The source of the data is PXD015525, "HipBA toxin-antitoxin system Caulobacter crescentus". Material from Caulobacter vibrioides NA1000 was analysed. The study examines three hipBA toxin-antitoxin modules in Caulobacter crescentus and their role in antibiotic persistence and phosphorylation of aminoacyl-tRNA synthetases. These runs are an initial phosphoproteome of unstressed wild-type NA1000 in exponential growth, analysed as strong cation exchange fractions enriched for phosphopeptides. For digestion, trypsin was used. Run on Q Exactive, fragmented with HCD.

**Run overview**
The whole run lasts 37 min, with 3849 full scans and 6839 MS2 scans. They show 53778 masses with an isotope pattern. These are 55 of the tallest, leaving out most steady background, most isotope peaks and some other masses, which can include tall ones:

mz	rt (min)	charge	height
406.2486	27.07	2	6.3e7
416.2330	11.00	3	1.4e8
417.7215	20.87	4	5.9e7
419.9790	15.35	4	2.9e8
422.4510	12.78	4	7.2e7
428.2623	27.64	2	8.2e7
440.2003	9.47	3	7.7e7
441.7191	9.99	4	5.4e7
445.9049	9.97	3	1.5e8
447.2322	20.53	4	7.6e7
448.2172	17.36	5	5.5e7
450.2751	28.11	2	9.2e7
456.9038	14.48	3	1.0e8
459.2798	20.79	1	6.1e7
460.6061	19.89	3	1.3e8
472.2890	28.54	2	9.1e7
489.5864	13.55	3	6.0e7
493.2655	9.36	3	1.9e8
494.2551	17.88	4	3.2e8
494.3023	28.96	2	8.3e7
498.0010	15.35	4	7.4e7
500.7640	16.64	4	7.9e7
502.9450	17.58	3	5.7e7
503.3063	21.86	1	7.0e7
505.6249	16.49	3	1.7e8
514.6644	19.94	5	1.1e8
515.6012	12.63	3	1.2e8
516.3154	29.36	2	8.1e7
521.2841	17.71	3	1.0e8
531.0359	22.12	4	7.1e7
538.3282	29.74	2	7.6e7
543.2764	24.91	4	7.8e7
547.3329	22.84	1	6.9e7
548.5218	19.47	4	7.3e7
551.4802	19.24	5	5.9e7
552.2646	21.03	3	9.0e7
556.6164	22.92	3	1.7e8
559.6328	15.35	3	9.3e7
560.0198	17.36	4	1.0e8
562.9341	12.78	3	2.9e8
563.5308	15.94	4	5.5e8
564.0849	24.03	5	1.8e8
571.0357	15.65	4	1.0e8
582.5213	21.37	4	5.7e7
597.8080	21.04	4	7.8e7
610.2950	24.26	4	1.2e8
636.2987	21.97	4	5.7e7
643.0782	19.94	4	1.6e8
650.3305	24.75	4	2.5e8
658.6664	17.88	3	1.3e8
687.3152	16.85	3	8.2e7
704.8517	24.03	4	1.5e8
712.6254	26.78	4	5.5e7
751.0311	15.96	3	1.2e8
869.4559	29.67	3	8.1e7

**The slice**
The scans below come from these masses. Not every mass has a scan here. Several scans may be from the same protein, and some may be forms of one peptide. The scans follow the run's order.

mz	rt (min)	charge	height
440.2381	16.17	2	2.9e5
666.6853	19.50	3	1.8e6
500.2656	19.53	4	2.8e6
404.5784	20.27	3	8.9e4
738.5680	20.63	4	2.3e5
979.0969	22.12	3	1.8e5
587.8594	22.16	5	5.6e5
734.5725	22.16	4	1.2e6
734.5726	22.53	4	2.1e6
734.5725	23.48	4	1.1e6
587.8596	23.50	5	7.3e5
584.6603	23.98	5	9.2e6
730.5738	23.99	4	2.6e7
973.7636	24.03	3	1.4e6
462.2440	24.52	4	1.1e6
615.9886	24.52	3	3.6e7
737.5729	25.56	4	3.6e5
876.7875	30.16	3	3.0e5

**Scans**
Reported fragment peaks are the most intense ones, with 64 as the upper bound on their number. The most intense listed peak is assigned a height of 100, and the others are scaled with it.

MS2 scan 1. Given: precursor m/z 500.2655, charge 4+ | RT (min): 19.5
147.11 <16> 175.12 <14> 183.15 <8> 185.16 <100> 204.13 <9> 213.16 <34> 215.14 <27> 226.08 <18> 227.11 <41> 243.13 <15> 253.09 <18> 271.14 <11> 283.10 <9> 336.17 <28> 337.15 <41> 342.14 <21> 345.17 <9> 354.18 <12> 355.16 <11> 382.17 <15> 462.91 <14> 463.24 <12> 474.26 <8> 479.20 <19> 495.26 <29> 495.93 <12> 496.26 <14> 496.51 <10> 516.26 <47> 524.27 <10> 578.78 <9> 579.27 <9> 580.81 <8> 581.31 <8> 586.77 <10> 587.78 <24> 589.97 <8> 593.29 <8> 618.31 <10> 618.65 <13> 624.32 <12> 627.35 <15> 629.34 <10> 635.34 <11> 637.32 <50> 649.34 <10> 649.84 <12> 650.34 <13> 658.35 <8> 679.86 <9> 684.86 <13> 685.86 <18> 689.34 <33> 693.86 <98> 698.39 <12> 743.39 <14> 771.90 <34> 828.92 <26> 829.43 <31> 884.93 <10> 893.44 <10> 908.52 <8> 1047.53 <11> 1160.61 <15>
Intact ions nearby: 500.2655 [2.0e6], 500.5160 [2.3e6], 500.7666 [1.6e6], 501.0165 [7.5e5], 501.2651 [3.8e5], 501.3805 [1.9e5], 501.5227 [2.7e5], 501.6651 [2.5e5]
Best hit: VLENGVLVEREAPLHDHA
P(correct): 0.99
Fragment annotation:
m/z 227.11: y2
m/z 342.14: y3
m/z 479.20: y4
m/z 689.34: y6
m/z 345.17: y6^2+
m/z 587.78: y10^2+
m/z 637.32: y11^2+
m/z 693.86: y12^2+
m/z 462.91: y12^3+
m/z 743.39: y13^2+
m/z 495.93: y13^3+
m/z 771.90: y14^2+
m/z 828.92: y15^2+
m/z 893.44: y16^2+
m/z 213.16: b2
m/z 336.17: y6-18^2+
m/z 578.78: y10-18^2+
m/z 579.27: y10-17^2+
m/z 684.86: y12-18^2+
m/z 884.93: y16-17^2+
m/z 185.16: a2
m/z 215.14: internal LE-28
m/z 243.13: internal LE
m/z 253.09: internal HD
m/z 271.14: internal NGV
m/z 496.26: y13^3+ M+1
m/z 829.43: y15^2+ M+1

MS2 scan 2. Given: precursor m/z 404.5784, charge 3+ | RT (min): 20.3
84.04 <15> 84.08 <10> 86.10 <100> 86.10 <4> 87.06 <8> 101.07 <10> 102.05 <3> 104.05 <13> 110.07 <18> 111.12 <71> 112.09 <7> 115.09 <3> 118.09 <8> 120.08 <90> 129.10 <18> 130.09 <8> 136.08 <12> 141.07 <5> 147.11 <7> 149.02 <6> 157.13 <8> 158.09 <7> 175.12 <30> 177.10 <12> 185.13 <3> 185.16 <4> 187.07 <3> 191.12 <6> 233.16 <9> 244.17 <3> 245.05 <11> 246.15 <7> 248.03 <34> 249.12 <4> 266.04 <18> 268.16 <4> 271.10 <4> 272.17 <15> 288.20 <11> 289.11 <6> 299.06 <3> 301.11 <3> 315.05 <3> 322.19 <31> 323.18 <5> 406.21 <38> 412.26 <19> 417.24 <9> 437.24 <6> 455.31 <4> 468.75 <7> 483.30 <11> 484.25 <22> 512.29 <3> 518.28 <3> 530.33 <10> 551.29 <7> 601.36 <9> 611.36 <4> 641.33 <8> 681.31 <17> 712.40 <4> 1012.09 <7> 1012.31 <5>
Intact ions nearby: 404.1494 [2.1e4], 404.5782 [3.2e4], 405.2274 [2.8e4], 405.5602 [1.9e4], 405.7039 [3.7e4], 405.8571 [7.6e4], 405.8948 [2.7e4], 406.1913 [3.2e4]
Best hit: RALAAQALELR
P(correct): 0.99
Fragment annotation:
m/z 175.12: y1
m/z 288.20: y2
m/z 417.24: y3
m/z 530.33: y4
m/z 601.36: y5
m/z 412.26: b4
m/z 483.30: b5
m/z 611.36: b6
m/z 158.09: y1-17
m/z 712.40: y6-17
m/z 455.31: a5
m/z 84.04: Imm-E-18
m/z 86.10: Imm-L/I
m/z 101.07: Imm-Q
m/z 102.05: Imm-E
m/z 112.09: Imm-R-17

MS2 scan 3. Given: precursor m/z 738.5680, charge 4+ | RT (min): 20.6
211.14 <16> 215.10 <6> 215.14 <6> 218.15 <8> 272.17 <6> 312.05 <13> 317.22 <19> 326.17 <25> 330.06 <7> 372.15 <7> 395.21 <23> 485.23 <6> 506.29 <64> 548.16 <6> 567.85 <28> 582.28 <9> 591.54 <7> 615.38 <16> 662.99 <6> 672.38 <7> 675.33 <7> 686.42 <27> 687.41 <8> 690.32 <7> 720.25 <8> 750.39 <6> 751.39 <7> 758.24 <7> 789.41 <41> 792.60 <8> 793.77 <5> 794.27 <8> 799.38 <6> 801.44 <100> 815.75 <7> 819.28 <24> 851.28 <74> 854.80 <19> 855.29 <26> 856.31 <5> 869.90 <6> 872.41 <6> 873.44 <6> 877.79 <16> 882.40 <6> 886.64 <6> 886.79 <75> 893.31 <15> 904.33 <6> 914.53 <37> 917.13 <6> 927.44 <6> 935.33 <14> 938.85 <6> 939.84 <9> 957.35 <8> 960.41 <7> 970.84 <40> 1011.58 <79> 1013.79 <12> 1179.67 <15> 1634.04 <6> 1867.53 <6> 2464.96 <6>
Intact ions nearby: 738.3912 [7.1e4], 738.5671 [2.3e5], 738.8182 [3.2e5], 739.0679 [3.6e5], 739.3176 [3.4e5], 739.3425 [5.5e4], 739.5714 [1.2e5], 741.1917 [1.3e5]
Best hit: ADMDDHAHHM(ox)MMM(ox)DAPAPLDANAIVAK
P(correct): 0.35
Not ruled out: ADMDDHAHHMM(ox)MM(ox)DAPAPLDANAIVAK, 0.25; ADMDDHAHHMMM(ox)M(ox)DAPAPLDANAIVAK, 0.20; ADMDDHAHHM(ox)M(ox)MMDAPAPLDANAIVAK, 0.05
The site of the modification is ambiguous.
Fragment annotation (first sequence):
m/z 218.15: y2
m/z 317.22: y3
m/z 615.38: y6
m/z 686.42: y7
m/z 801.44: y8
m/z 914.53: y9
m/z 1011.58: y10
m/z 506.29: y10^2+
m/z 1179.67: y12
m/z 548.16: b5
m/z 893.31: b8
m/z 720.25: b12^2+
m/z 793.77: b13^2+
m/z 851.28: b14^2+
m/z 567.85: b14^3+
m/z 886.79: b15^2+
m/z 591.54: b15^3+
m/z 935.33: b16^2+
m/z 970.84: b17^2+
m/z 877.79: b15-18^2+
m/z 211.14: internal PL
m/z 326.17: internal PLD
m/z 372.15: internal DANA
m/z 582.28: internal PLDANA
m/z 794.27: b13^2+ M+1

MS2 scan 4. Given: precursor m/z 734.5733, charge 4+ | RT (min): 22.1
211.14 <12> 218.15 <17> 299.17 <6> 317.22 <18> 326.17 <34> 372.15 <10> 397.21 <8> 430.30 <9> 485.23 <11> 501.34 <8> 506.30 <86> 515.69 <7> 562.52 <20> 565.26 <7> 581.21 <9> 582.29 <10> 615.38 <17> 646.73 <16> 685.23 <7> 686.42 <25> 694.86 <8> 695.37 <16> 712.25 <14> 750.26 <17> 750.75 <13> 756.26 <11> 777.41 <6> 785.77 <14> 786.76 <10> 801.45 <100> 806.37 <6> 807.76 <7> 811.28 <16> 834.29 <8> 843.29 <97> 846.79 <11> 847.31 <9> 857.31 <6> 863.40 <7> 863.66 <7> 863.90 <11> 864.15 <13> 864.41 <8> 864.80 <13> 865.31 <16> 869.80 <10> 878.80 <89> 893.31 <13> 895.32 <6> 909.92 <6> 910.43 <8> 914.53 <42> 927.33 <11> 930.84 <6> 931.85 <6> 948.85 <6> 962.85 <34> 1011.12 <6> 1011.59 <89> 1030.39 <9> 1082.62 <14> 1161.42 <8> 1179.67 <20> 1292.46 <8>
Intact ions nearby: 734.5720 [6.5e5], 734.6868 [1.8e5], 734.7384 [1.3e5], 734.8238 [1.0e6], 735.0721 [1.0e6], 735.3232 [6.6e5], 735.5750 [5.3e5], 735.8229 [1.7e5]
Best hit: ADMDDHAHHMMMM(ox)DAPAPLDANAIVAK
P(correct): 0.90
Not ruled out: ADMDDHAHHMMM(ox)MDAPAPLDANAIVAK, 0.05
The site of the modification is ambiguous.
Fragment annotation (first sequence):
m/z 218.15: y2
m/z 317.22: y3
m/z 430.30: y4
m/z 501.34: y5
m/z 615.38: y6
m/z 686.42: y7
m/z 801.45: y8
m/z 914.53: y9
m/z 1011.59: y10
m/z 506.30: y10^2+
m/z 1082.62: y11
m/z 1179.67: y12
m/z 685.23: b6
m/z 756.26: b7
m/z 1030.39: b9
m/z 515.69: b9^2+
m/z 1161.42: b10
m/z 581.21: b10^2+
m/z 1292.46: b11
m/z 646.73: b11^2+
m/z 712.25: b12^2+
m/z 785.77: b13^2+
m/z 843.29: b14^2+
m/z 562.52: b14^3+
m/z 878.80: b15^2+
m/z 927.33: b16^2+
m/z 962.85: b17^2+
m/z 834.29: b14-18^2+
m/z 869.80: b15-18^2+
m/z 211.14: internal PL
m/z 299.17: internal NAI
m/z 326.17: internal PLD
m/z 372.15: internal DANA
m/z 397.21: internal APLD
m/z 582.29: internal PLDANA

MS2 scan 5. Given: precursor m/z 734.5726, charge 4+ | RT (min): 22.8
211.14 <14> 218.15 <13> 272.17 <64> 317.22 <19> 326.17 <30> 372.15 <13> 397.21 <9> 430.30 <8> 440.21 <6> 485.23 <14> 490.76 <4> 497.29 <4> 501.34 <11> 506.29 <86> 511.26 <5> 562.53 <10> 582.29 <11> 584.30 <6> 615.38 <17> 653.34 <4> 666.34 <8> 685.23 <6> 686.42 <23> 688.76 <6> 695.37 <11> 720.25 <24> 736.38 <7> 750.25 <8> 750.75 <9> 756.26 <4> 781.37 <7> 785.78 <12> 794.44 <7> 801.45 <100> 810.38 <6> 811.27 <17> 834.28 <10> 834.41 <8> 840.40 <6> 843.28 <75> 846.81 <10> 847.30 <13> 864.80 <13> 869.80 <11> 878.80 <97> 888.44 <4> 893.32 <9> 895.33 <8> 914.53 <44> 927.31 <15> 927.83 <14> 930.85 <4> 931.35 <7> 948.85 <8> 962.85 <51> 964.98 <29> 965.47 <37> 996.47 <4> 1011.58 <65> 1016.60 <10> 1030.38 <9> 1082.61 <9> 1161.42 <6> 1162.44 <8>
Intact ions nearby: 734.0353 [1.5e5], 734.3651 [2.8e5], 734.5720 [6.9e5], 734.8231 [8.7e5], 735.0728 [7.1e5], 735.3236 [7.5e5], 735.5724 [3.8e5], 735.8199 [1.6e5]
Best hit: ADMDDHAHHMM(ox)MMDAPAPLDANAIVAK
P(correct): 0.50
Not ruled out: ADMDDHAHHMMM(ox)MDAPAPLDANAIVAK, 0.45; ADMDDHAHHM(ox)MMMDAPAPLDANAIVAK, 0.05
The site of the modification is ambiguous.
Fragment annotation (first sequence):
m/z 218.15: y2
m/z 317.22: y3
m/z 430.30: y4
m/z 501.34: y5
m/z 615.38: y6
m/z 686.42: y7
m/z 801.45: y8
m/z 914.53: y9
m/z 1011.58: y10
m/z 506.29: y10^2+
m/z 1082.61: y11
m/z 685.23: b6
m/z 756.26: b7
m/z 893.32: b8
m/z 1030.38: b9
m/z 1161.42: b10
m/z 720.25: b12^2+
m/z 785.78: b13^2+
m/z 843.28: b14^2+
m/z 562.53: b14^3+
m/z 878.80: b15^2+
m/z 962.85: b17^2+
m/z 497.29: y10-18^2+
m/z 834.28: b14-18^2+
m/z 869.80: b15-18^2+
m/z 211.14: internal PL
m/z 326.17: internal PLD
m/z 372.15: internal DANA
m/z 397.21: internal APLD
m/z 582.29: internal PLDANA

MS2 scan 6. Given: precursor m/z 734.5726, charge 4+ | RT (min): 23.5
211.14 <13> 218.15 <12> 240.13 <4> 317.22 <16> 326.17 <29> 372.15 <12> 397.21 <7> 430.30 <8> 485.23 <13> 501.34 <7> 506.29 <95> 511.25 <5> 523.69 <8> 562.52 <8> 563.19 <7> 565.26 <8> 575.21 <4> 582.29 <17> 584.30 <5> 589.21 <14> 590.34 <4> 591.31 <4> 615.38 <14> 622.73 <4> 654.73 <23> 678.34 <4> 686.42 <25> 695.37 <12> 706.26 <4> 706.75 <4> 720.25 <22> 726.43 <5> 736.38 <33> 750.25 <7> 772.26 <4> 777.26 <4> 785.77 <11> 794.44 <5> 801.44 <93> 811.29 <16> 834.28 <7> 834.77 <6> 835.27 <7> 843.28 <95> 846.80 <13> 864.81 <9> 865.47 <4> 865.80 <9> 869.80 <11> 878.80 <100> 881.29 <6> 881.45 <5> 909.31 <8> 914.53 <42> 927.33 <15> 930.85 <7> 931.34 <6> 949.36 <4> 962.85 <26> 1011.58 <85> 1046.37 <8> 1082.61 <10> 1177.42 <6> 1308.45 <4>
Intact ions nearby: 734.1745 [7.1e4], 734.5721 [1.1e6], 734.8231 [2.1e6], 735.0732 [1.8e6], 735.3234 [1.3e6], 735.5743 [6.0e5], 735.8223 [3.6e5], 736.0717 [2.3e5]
The same precursor as scan 4. A modification may sit on another residue here, which would move the fragments between the two sites. Recurring here: scan 4's y5, y6, y7, y8, y9, y10, y10^2+ and y11.
Best hit: ADM(ox)DDHAHHMMMMDAPAPLDANAIVAK
P(correct): 0.99
Fragment annotation:
m/z 218.15: y2
m/z 317.22: y3
m/z 430.30: y4
m/z 501.34: y5
m/z 615.38: y6
m/z 686.42: y7
m/z 801.44: y8
m/z 914.53: y9
m/z 1011.58: y10
m/z 506.29: y10^2+
m/z 1082.61: y11
m/z 590.34: y12^2+
m/z 909.31: b8
m/z 1046.37: b9
m/z 523.69: b9^2+
m/z 1177.42: b10
m/z 589.21: b10^2+
m/z 1308.45: b11
m/z 654.73: b11^2+
m/z 720.25: b12^2+
m/z 785.77: b13^2+
m/z 843.28: b14^2+
m/z 562.52: b14^3+
m/z 878.80: b15^2+
m/z 927.33: b16^2+
m/z 962.85: b17^2+
m/z 834.28: b14-18^2+
m/z 869.80: b15-18^2+
m/z 211.14: internal PL
m/z 240.13: internal APA
m/z 326.17: internal PLD
m/z 372.15: internal DANA
m/z 397.21: internal APLD
m/z 511.25: internal PLDAN
m/z 582.29: internal PLDANA

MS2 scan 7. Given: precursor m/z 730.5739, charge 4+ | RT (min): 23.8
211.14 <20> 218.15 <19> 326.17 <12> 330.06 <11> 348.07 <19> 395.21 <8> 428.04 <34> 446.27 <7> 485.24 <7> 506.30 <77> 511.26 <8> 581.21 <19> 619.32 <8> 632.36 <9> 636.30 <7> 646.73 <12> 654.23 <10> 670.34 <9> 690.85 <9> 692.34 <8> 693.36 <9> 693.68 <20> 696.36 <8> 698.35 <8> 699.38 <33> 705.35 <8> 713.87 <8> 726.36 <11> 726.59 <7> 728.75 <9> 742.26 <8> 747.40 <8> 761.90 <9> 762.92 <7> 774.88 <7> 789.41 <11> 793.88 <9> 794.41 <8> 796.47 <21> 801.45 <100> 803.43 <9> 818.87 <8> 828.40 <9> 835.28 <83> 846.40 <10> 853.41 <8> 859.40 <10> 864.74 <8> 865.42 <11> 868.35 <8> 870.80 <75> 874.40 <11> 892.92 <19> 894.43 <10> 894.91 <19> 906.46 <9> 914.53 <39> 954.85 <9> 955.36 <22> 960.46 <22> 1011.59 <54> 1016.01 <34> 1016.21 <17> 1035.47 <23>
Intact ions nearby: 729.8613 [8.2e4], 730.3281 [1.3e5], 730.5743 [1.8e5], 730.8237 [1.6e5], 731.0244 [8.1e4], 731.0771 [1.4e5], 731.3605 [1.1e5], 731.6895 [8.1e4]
Relative to scan 6, this peptide measures about 15.99 Da lighter. Recurring here: that scan's y2, y8, y9, y10 and y10^2+. Shifted by that mass, divided by the ion's charge: scan 6's b10^2+ to 581.21, b11^2+ to 646.73, b14^2+ to 835.28, b15^2+ to 870.80, b17^2+ to 954.85.
Best hit: ADMDDHAHHMMMMDAPAPLDANAIVAK
P(correct): 0.90
Fragment annotation:
m/z 218.15: y2
m/z 801.45: y8
m/z 914.53: y9
m/z 1011.59: y10
m/z 506.30: y10^2+
m/z 581.21: b10^2+
m/z 646.73: b11^2+
m/z 835.28: b14^2+
m/z 870.80: b15^2+
m/z 954.85: b17^2+
m/z 211.14: internal PL
m/z 326.17: internal PLD

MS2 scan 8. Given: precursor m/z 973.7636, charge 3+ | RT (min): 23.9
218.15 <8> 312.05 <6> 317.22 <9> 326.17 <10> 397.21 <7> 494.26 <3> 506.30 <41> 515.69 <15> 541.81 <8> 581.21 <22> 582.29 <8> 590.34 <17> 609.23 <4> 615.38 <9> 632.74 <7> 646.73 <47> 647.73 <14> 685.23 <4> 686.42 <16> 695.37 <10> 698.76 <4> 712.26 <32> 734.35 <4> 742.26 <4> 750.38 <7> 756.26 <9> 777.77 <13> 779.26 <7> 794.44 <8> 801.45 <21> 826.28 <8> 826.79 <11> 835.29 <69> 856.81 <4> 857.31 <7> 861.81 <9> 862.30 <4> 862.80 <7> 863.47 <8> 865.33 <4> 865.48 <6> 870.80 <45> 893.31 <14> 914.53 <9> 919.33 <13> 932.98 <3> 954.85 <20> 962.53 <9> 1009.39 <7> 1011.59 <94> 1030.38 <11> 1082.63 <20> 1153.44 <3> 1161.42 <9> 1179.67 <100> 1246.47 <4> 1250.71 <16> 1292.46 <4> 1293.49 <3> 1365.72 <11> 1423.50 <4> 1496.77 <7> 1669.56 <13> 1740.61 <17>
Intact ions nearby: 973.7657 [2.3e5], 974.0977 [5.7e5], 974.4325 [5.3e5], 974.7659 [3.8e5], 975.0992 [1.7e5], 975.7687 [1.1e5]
The same neutral mass as scan 7, at another charge and at about the same time. Recurring here: scan 7's b14^2+, b15^2+, b17^2+, y2, y8, y9, y10 and y10^2+.
Best hit: ADMDDHAHHMMMMDAPAPLDANAIVAK
P(correct): 0.99
Fragment annotation:
m/z 218.15: y2
m/z 317.22: y3
m/z 615.38: y6
m/z 686.42: y7
m/z 801.45: y8
m/z 914.53: y9
m/z 1011.59: y10
m/z 506.30: y10^2+
m/z 1082.63: y11
m/z 541.81: y11^2+
m/z 1179.67: y12
m/z 590.34: y12^2+
m/z 1250.71: y13
m/z 1365.72: y14
m/z 1496.77: y15
m/z 685.23: b6
m/z 756.26: b7
m/z 893.31: b8
m/z 1030.38: b9
m/z 515.69: b9^2+
m/z 1161.42: b10
m/z 581.21: b10^2+
m/z 1292.46: b11
m/z 646.73: b11^2+
m/z 1423.50: b12
m/z 712.26: b12^2+
m/z 777.77: b13^2+
m/z 1669.56: b14
m/z 835.29: b14^2+
m/z 1740.61: b15
m/z 870.80: b15^2+
m/z 919.33: b16^2+
m/z 954.85: b17^2+
m/z 826.28: b14-18^2+
m/z 861.81: b15-18^2+
m/z 865.33: a8
m/z 326.17: internal PLD
m/z 397.21: internal APLD
m/z 494.26: internal PAPLD
m/z 582.29: internal PLDANA
m/z 826.79: b14-18^2+ M+1

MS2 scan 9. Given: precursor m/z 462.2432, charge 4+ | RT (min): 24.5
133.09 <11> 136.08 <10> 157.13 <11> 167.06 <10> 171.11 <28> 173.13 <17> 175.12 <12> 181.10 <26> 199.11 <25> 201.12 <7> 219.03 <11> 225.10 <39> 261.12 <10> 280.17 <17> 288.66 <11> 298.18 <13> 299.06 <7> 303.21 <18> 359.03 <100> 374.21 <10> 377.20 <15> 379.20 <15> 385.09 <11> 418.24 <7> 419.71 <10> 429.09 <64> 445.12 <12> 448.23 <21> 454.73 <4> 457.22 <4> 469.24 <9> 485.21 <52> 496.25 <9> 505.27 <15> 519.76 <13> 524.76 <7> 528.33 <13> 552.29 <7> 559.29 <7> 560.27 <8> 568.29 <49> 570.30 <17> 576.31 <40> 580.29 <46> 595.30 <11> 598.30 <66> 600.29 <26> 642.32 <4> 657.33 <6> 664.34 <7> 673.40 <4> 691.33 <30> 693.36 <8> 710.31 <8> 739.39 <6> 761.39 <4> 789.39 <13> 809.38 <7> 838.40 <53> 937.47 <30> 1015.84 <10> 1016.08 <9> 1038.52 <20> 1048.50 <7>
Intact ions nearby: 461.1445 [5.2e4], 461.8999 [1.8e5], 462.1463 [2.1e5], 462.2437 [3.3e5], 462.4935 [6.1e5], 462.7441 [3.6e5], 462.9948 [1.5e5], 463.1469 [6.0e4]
Best hit: HSPYLLPTVFDASDRK
P(correct): 0.99
Fragment annotation:
m/z 303.21: y2
m/z 418.24: y3
m/z 505.27: y4
m/z 576.31: y5
m/z 288.66: y5^2+
m/z 691.33: y6
m/z 838.40: y7
m/z 419.71: y7^2+
m/z 937.47: y8
m/z 469.24: y8^2+
m/z 1038.52: y9
m/z 519.76: y9^2+
m/z 568.29: y10^2+
m/z 379.20: y10^3+
m/z 570.30: y15^3+
m/z 225.10: b2
m/z 485.21: b4
m/z 598.30: b5
m/z 559.29: y5-17
m/z 580.29: b5-18
m/z 693.36: b6-18
m/z 457.22: a4
m/z 171.11: internal PT-28
m/z 173.13: internal TV-28
m/z 181.10: internal PT-18
m/z 199.11: internal PT
m/z 201.12: internal TV
m/z 261.12: internal PY
m/z 280.17: internal PTV-18
m/z 298.18: internal PTV
m/z 374.21: internal PYL
m/z 560.27: internal PTVFD
m/z 136.08: Imm-Y

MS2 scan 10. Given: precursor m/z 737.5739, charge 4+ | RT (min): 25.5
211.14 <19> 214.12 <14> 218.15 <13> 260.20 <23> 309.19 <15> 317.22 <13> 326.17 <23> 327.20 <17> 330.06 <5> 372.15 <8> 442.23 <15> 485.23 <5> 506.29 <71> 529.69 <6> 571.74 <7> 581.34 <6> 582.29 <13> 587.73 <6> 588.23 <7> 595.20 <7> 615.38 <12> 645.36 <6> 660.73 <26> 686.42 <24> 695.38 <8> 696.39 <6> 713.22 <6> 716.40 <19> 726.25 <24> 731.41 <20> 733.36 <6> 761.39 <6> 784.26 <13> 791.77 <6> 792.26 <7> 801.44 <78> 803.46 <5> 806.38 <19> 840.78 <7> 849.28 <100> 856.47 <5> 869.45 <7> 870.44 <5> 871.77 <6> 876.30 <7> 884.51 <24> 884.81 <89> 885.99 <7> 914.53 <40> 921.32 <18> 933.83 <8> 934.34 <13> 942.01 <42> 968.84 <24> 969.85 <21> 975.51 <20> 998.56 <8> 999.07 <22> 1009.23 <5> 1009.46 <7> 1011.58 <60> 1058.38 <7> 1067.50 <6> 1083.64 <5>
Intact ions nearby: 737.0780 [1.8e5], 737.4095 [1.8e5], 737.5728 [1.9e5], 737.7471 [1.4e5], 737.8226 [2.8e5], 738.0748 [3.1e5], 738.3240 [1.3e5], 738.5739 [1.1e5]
Compared with scan 8, the neutral mass is about 28.00 Da heavier. Shared peaks include that scan's y2, y3, y6, y7, y8, y9, y10 and y10^2+. Moved by the same mass, divided by the ion's charge: that scan's b6 to 713.22, b7 to 784.26, b8 to 921.32, b9 to 1058.38, b9^2+ to 529.69.
Best hit: (fo)-ADMDDHAHHMMMMDAPAPLDANAIVAK
P(correct): 0.70
Not ruled out: something else, 0.30
Fragment annotation:
m/z 218.15: y2
m/z 317.22: y3
m/z 615.38: y6
m/z 686.42: y7
m/z 801.44: y8
m/z 914.53: y9
m/z 1011.58: y10
m/z 506.29: y10^2+
m/z 713.22: b6
m/z 784.26: b7
m/z 921.32: b8
m/z 1058.38: b9
m/z 529.69: b9^2+
m/z 660.73: b11^2+
m/z 726.25: b12^2+
m/z 791.77: b13^2+
m/z 849.28: b14^2+
m/z 884.81: b15^2+
m/z 968.84: b17^2+
m/z 581.34: y12-18^2+
m/z 211.14: internal PL
m/z 326.17: internal PLD
m/z 372.15: internal DANA
m/z 582.29: internal PLDANA

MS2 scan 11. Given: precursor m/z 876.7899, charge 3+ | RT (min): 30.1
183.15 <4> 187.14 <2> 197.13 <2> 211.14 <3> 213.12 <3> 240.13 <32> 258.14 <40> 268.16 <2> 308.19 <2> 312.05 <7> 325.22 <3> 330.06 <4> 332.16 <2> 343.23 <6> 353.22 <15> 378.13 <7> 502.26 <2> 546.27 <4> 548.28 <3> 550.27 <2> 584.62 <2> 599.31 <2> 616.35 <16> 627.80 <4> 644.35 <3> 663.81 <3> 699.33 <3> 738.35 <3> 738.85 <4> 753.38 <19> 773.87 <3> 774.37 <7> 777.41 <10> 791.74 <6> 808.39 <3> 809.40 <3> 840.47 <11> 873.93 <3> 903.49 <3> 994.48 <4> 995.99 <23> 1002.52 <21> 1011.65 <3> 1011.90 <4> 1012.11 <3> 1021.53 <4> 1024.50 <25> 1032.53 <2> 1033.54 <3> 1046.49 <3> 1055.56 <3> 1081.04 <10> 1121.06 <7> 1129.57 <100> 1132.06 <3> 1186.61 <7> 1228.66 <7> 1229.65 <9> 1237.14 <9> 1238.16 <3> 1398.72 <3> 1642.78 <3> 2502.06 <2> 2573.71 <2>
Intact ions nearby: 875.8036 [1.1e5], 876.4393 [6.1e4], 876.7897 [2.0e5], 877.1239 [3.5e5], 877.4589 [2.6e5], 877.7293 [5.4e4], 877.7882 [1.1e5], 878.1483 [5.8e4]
Best hit: GVTLPLGPFSLAGPGGTGNGFDGERVR
P(correct): 0.90
Fragment annotation:
m/z 616.35: y5
m/z 738.35: y15^2+
m/z 773.87: y16^2+
m/z 873.93: y18^2+
m/z 995.99: y20^2+
m/z 1024.50: y21^2+
m/z 1081.04: y22^2+
m/z 1129.57: y23^2+
m/z 258.14: b3
m/z 1642.78: y17-17
m/z 1121.06: y23-17^2+
m/z 240.13: b3-18
m/z 353.22: b4-18
m/z 183.15: internal LP-28
m/z 211.14: internal LP
m/z 268.16: internal PLG
m/z 332.16: internal PFS
m/z 738.85: y15^2+ M+1

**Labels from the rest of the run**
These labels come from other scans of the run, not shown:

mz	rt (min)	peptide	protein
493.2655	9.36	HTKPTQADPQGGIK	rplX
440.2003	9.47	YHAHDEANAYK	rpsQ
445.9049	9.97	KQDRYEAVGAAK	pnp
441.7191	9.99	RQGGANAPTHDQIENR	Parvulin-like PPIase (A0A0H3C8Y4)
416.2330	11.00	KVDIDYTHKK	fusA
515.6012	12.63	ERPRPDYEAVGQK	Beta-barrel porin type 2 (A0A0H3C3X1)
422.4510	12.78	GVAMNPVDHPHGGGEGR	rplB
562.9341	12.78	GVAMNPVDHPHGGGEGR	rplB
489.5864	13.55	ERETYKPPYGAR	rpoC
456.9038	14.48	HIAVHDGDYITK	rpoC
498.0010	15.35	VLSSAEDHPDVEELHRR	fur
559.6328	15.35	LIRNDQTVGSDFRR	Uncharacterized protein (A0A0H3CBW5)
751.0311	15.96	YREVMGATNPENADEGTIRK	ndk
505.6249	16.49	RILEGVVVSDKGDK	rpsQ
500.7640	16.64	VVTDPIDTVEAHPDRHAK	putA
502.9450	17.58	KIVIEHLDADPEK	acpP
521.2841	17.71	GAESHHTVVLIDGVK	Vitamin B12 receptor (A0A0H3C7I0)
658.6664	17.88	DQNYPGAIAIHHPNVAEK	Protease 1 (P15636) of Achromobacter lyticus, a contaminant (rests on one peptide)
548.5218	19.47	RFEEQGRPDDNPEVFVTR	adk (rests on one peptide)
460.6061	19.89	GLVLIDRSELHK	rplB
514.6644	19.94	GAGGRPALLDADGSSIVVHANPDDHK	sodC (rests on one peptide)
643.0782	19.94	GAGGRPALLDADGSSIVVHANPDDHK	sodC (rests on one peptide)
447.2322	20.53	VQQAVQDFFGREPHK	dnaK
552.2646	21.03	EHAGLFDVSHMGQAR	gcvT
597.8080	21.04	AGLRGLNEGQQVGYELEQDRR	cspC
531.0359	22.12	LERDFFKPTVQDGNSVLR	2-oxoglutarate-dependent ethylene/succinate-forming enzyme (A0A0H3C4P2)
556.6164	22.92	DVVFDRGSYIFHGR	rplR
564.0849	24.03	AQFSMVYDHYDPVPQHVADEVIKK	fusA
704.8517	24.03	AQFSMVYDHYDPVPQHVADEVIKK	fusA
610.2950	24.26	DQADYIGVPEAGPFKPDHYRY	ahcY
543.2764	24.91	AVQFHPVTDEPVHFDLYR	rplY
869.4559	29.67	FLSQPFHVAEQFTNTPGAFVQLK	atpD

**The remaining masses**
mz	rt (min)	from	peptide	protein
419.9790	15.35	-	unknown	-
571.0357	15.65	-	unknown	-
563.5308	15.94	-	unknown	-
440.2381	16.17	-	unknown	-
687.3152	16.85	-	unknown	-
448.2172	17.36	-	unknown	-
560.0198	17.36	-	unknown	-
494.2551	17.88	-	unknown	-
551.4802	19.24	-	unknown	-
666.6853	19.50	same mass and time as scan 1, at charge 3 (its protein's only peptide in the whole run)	VLENGVLVEREAPLHDHA	hisI (rests on one peptide)
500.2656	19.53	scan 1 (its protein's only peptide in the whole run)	VLENGVLVEREAPLHDHA	hisI (rests on one peptide)
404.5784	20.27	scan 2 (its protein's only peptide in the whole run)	RALAAQALELR	cleD (rests on one peptide)
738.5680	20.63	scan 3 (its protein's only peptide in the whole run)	ADMDDHAHHM(ox)MMM(ox)DAPAPLDANAIVAK (site uncertain)	PiuB-related membrane protein (A0A0H3CDU1) (rests on one peptide)
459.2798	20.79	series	likely a PEG-type polymer or detergent, in a series 44.026 Da apart in neutral mass	-
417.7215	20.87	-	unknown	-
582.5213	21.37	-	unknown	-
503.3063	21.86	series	likely a PEG-type polymer or detergent, in a series 44.026 Da apart in neutral mass	-
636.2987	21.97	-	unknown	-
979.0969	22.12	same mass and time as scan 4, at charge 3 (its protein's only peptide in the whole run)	ADMDDHAHHMMMM(ox)DAPAPLDANAIVAK (site uncertain)	PiuB-related membrane protein (A0A0H3CDU1) (rests on one peptide)
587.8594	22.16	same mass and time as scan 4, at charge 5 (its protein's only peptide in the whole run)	ADMDDHAHHMMMM(ox)DAPAPLDANAIVAK (site uncertain)	PiuB-related membrane protein (A0A0H3CDU1) (rests on one peptide)
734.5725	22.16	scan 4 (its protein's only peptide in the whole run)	ADMDDHAHHMMMM(ox)DAPAPLDANAIVAK (site uncertain)	PiuB-related membrane protein (A0A0H3CDU1) (rests on one peptide)
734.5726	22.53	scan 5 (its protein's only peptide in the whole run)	ADMDDHAHHMM(ox)MMDAPAPLDANAIVAK (site uncertain)	PiuB-related membrane protein (A0A0H3CDU1) (rests on one peptide)
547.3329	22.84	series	likely a PEG-type polymer or detergent, in a series 44.026 Da apart in neutral mass	-
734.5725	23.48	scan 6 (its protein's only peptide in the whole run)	ADM(ox)DDHAHHMMMMDAPAPLDANAIVAK	PiuB-related membrane protein (A0A0H3CDU1) (rests on one peptide)
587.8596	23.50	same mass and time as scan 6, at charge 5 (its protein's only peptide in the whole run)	ADM(ox)DDHAHHMMMMDAPAPLDANAIVAK	PiuB-related membrane protein (A0A0H3CDU1) (rests on one peptide)
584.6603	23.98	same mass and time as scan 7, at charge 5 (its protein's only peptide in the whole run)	ADMDDHAHHMMMMDAPAPLDANAIVAK	PiuB-related membrane protein (A0A0H3CDU1) (rests on one peptide)
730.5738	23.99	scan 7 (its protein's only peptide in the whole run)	ADMDDHAHHMMMMDAPAPLDANAIVAK	PiuB-related membrane protein (A0A0H3CDU1) (rests on one peptide)
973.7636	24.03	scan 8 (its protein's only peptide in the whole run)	ADMDDHAHHMMMMDAPAPLDANAIVAK	PiuB-related membrane protein (A0A0H3CDU1) (rests on one peptide)
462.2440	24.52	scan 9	HSPYLLPTVFDASDRK	ABC transporter, periplasmic component (A0A0H3C9E9)
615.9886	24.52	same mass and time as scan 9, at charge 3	HSPYLLPTVFDASDRK	ABC transporter, periplasmic component (A0A0H3C9E9)
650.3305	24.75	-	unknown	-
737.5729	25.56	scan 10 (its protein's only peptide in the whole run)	(fo)-ADMDDHAHHMMMMDAPAPLDANAIVAK (uncertain)	PiuB-related membrane protein (A0A0H3CDU1), if the peptide is right (rests on one peptide)
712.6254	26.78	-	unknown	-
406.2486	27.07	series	likely a PEG-type polymer or detergent, in a series 44.026 Da apart in neutral mass	-
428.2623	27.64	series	likely a PEG-type polymer or detergent, in a series 44.026 Da apart in neutral mass	-
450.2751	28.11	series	likely a PEG-type polymer or detergent, in a series 44.026 Da apart in neutral mass	-
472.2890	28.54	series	likely a PEG-type polymer or detergent, in a series 44.026 Da apart in neutral mass	-
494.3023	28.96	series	likely a PEG-type polymer or detergent, in a series 44.026 Da apart in neutral mass	-
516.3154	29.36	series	likely a PEG-type polymer or detergent, in a series 44.026 Da apart in neutral mass	-
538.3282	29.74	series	likely a PEG-type polymer or detergent, in a series 44.026 Da apart in neutral mass	-
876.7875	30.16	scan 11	GVTLPLGPFSLAGPGGTGNGFDGERVR	ppx1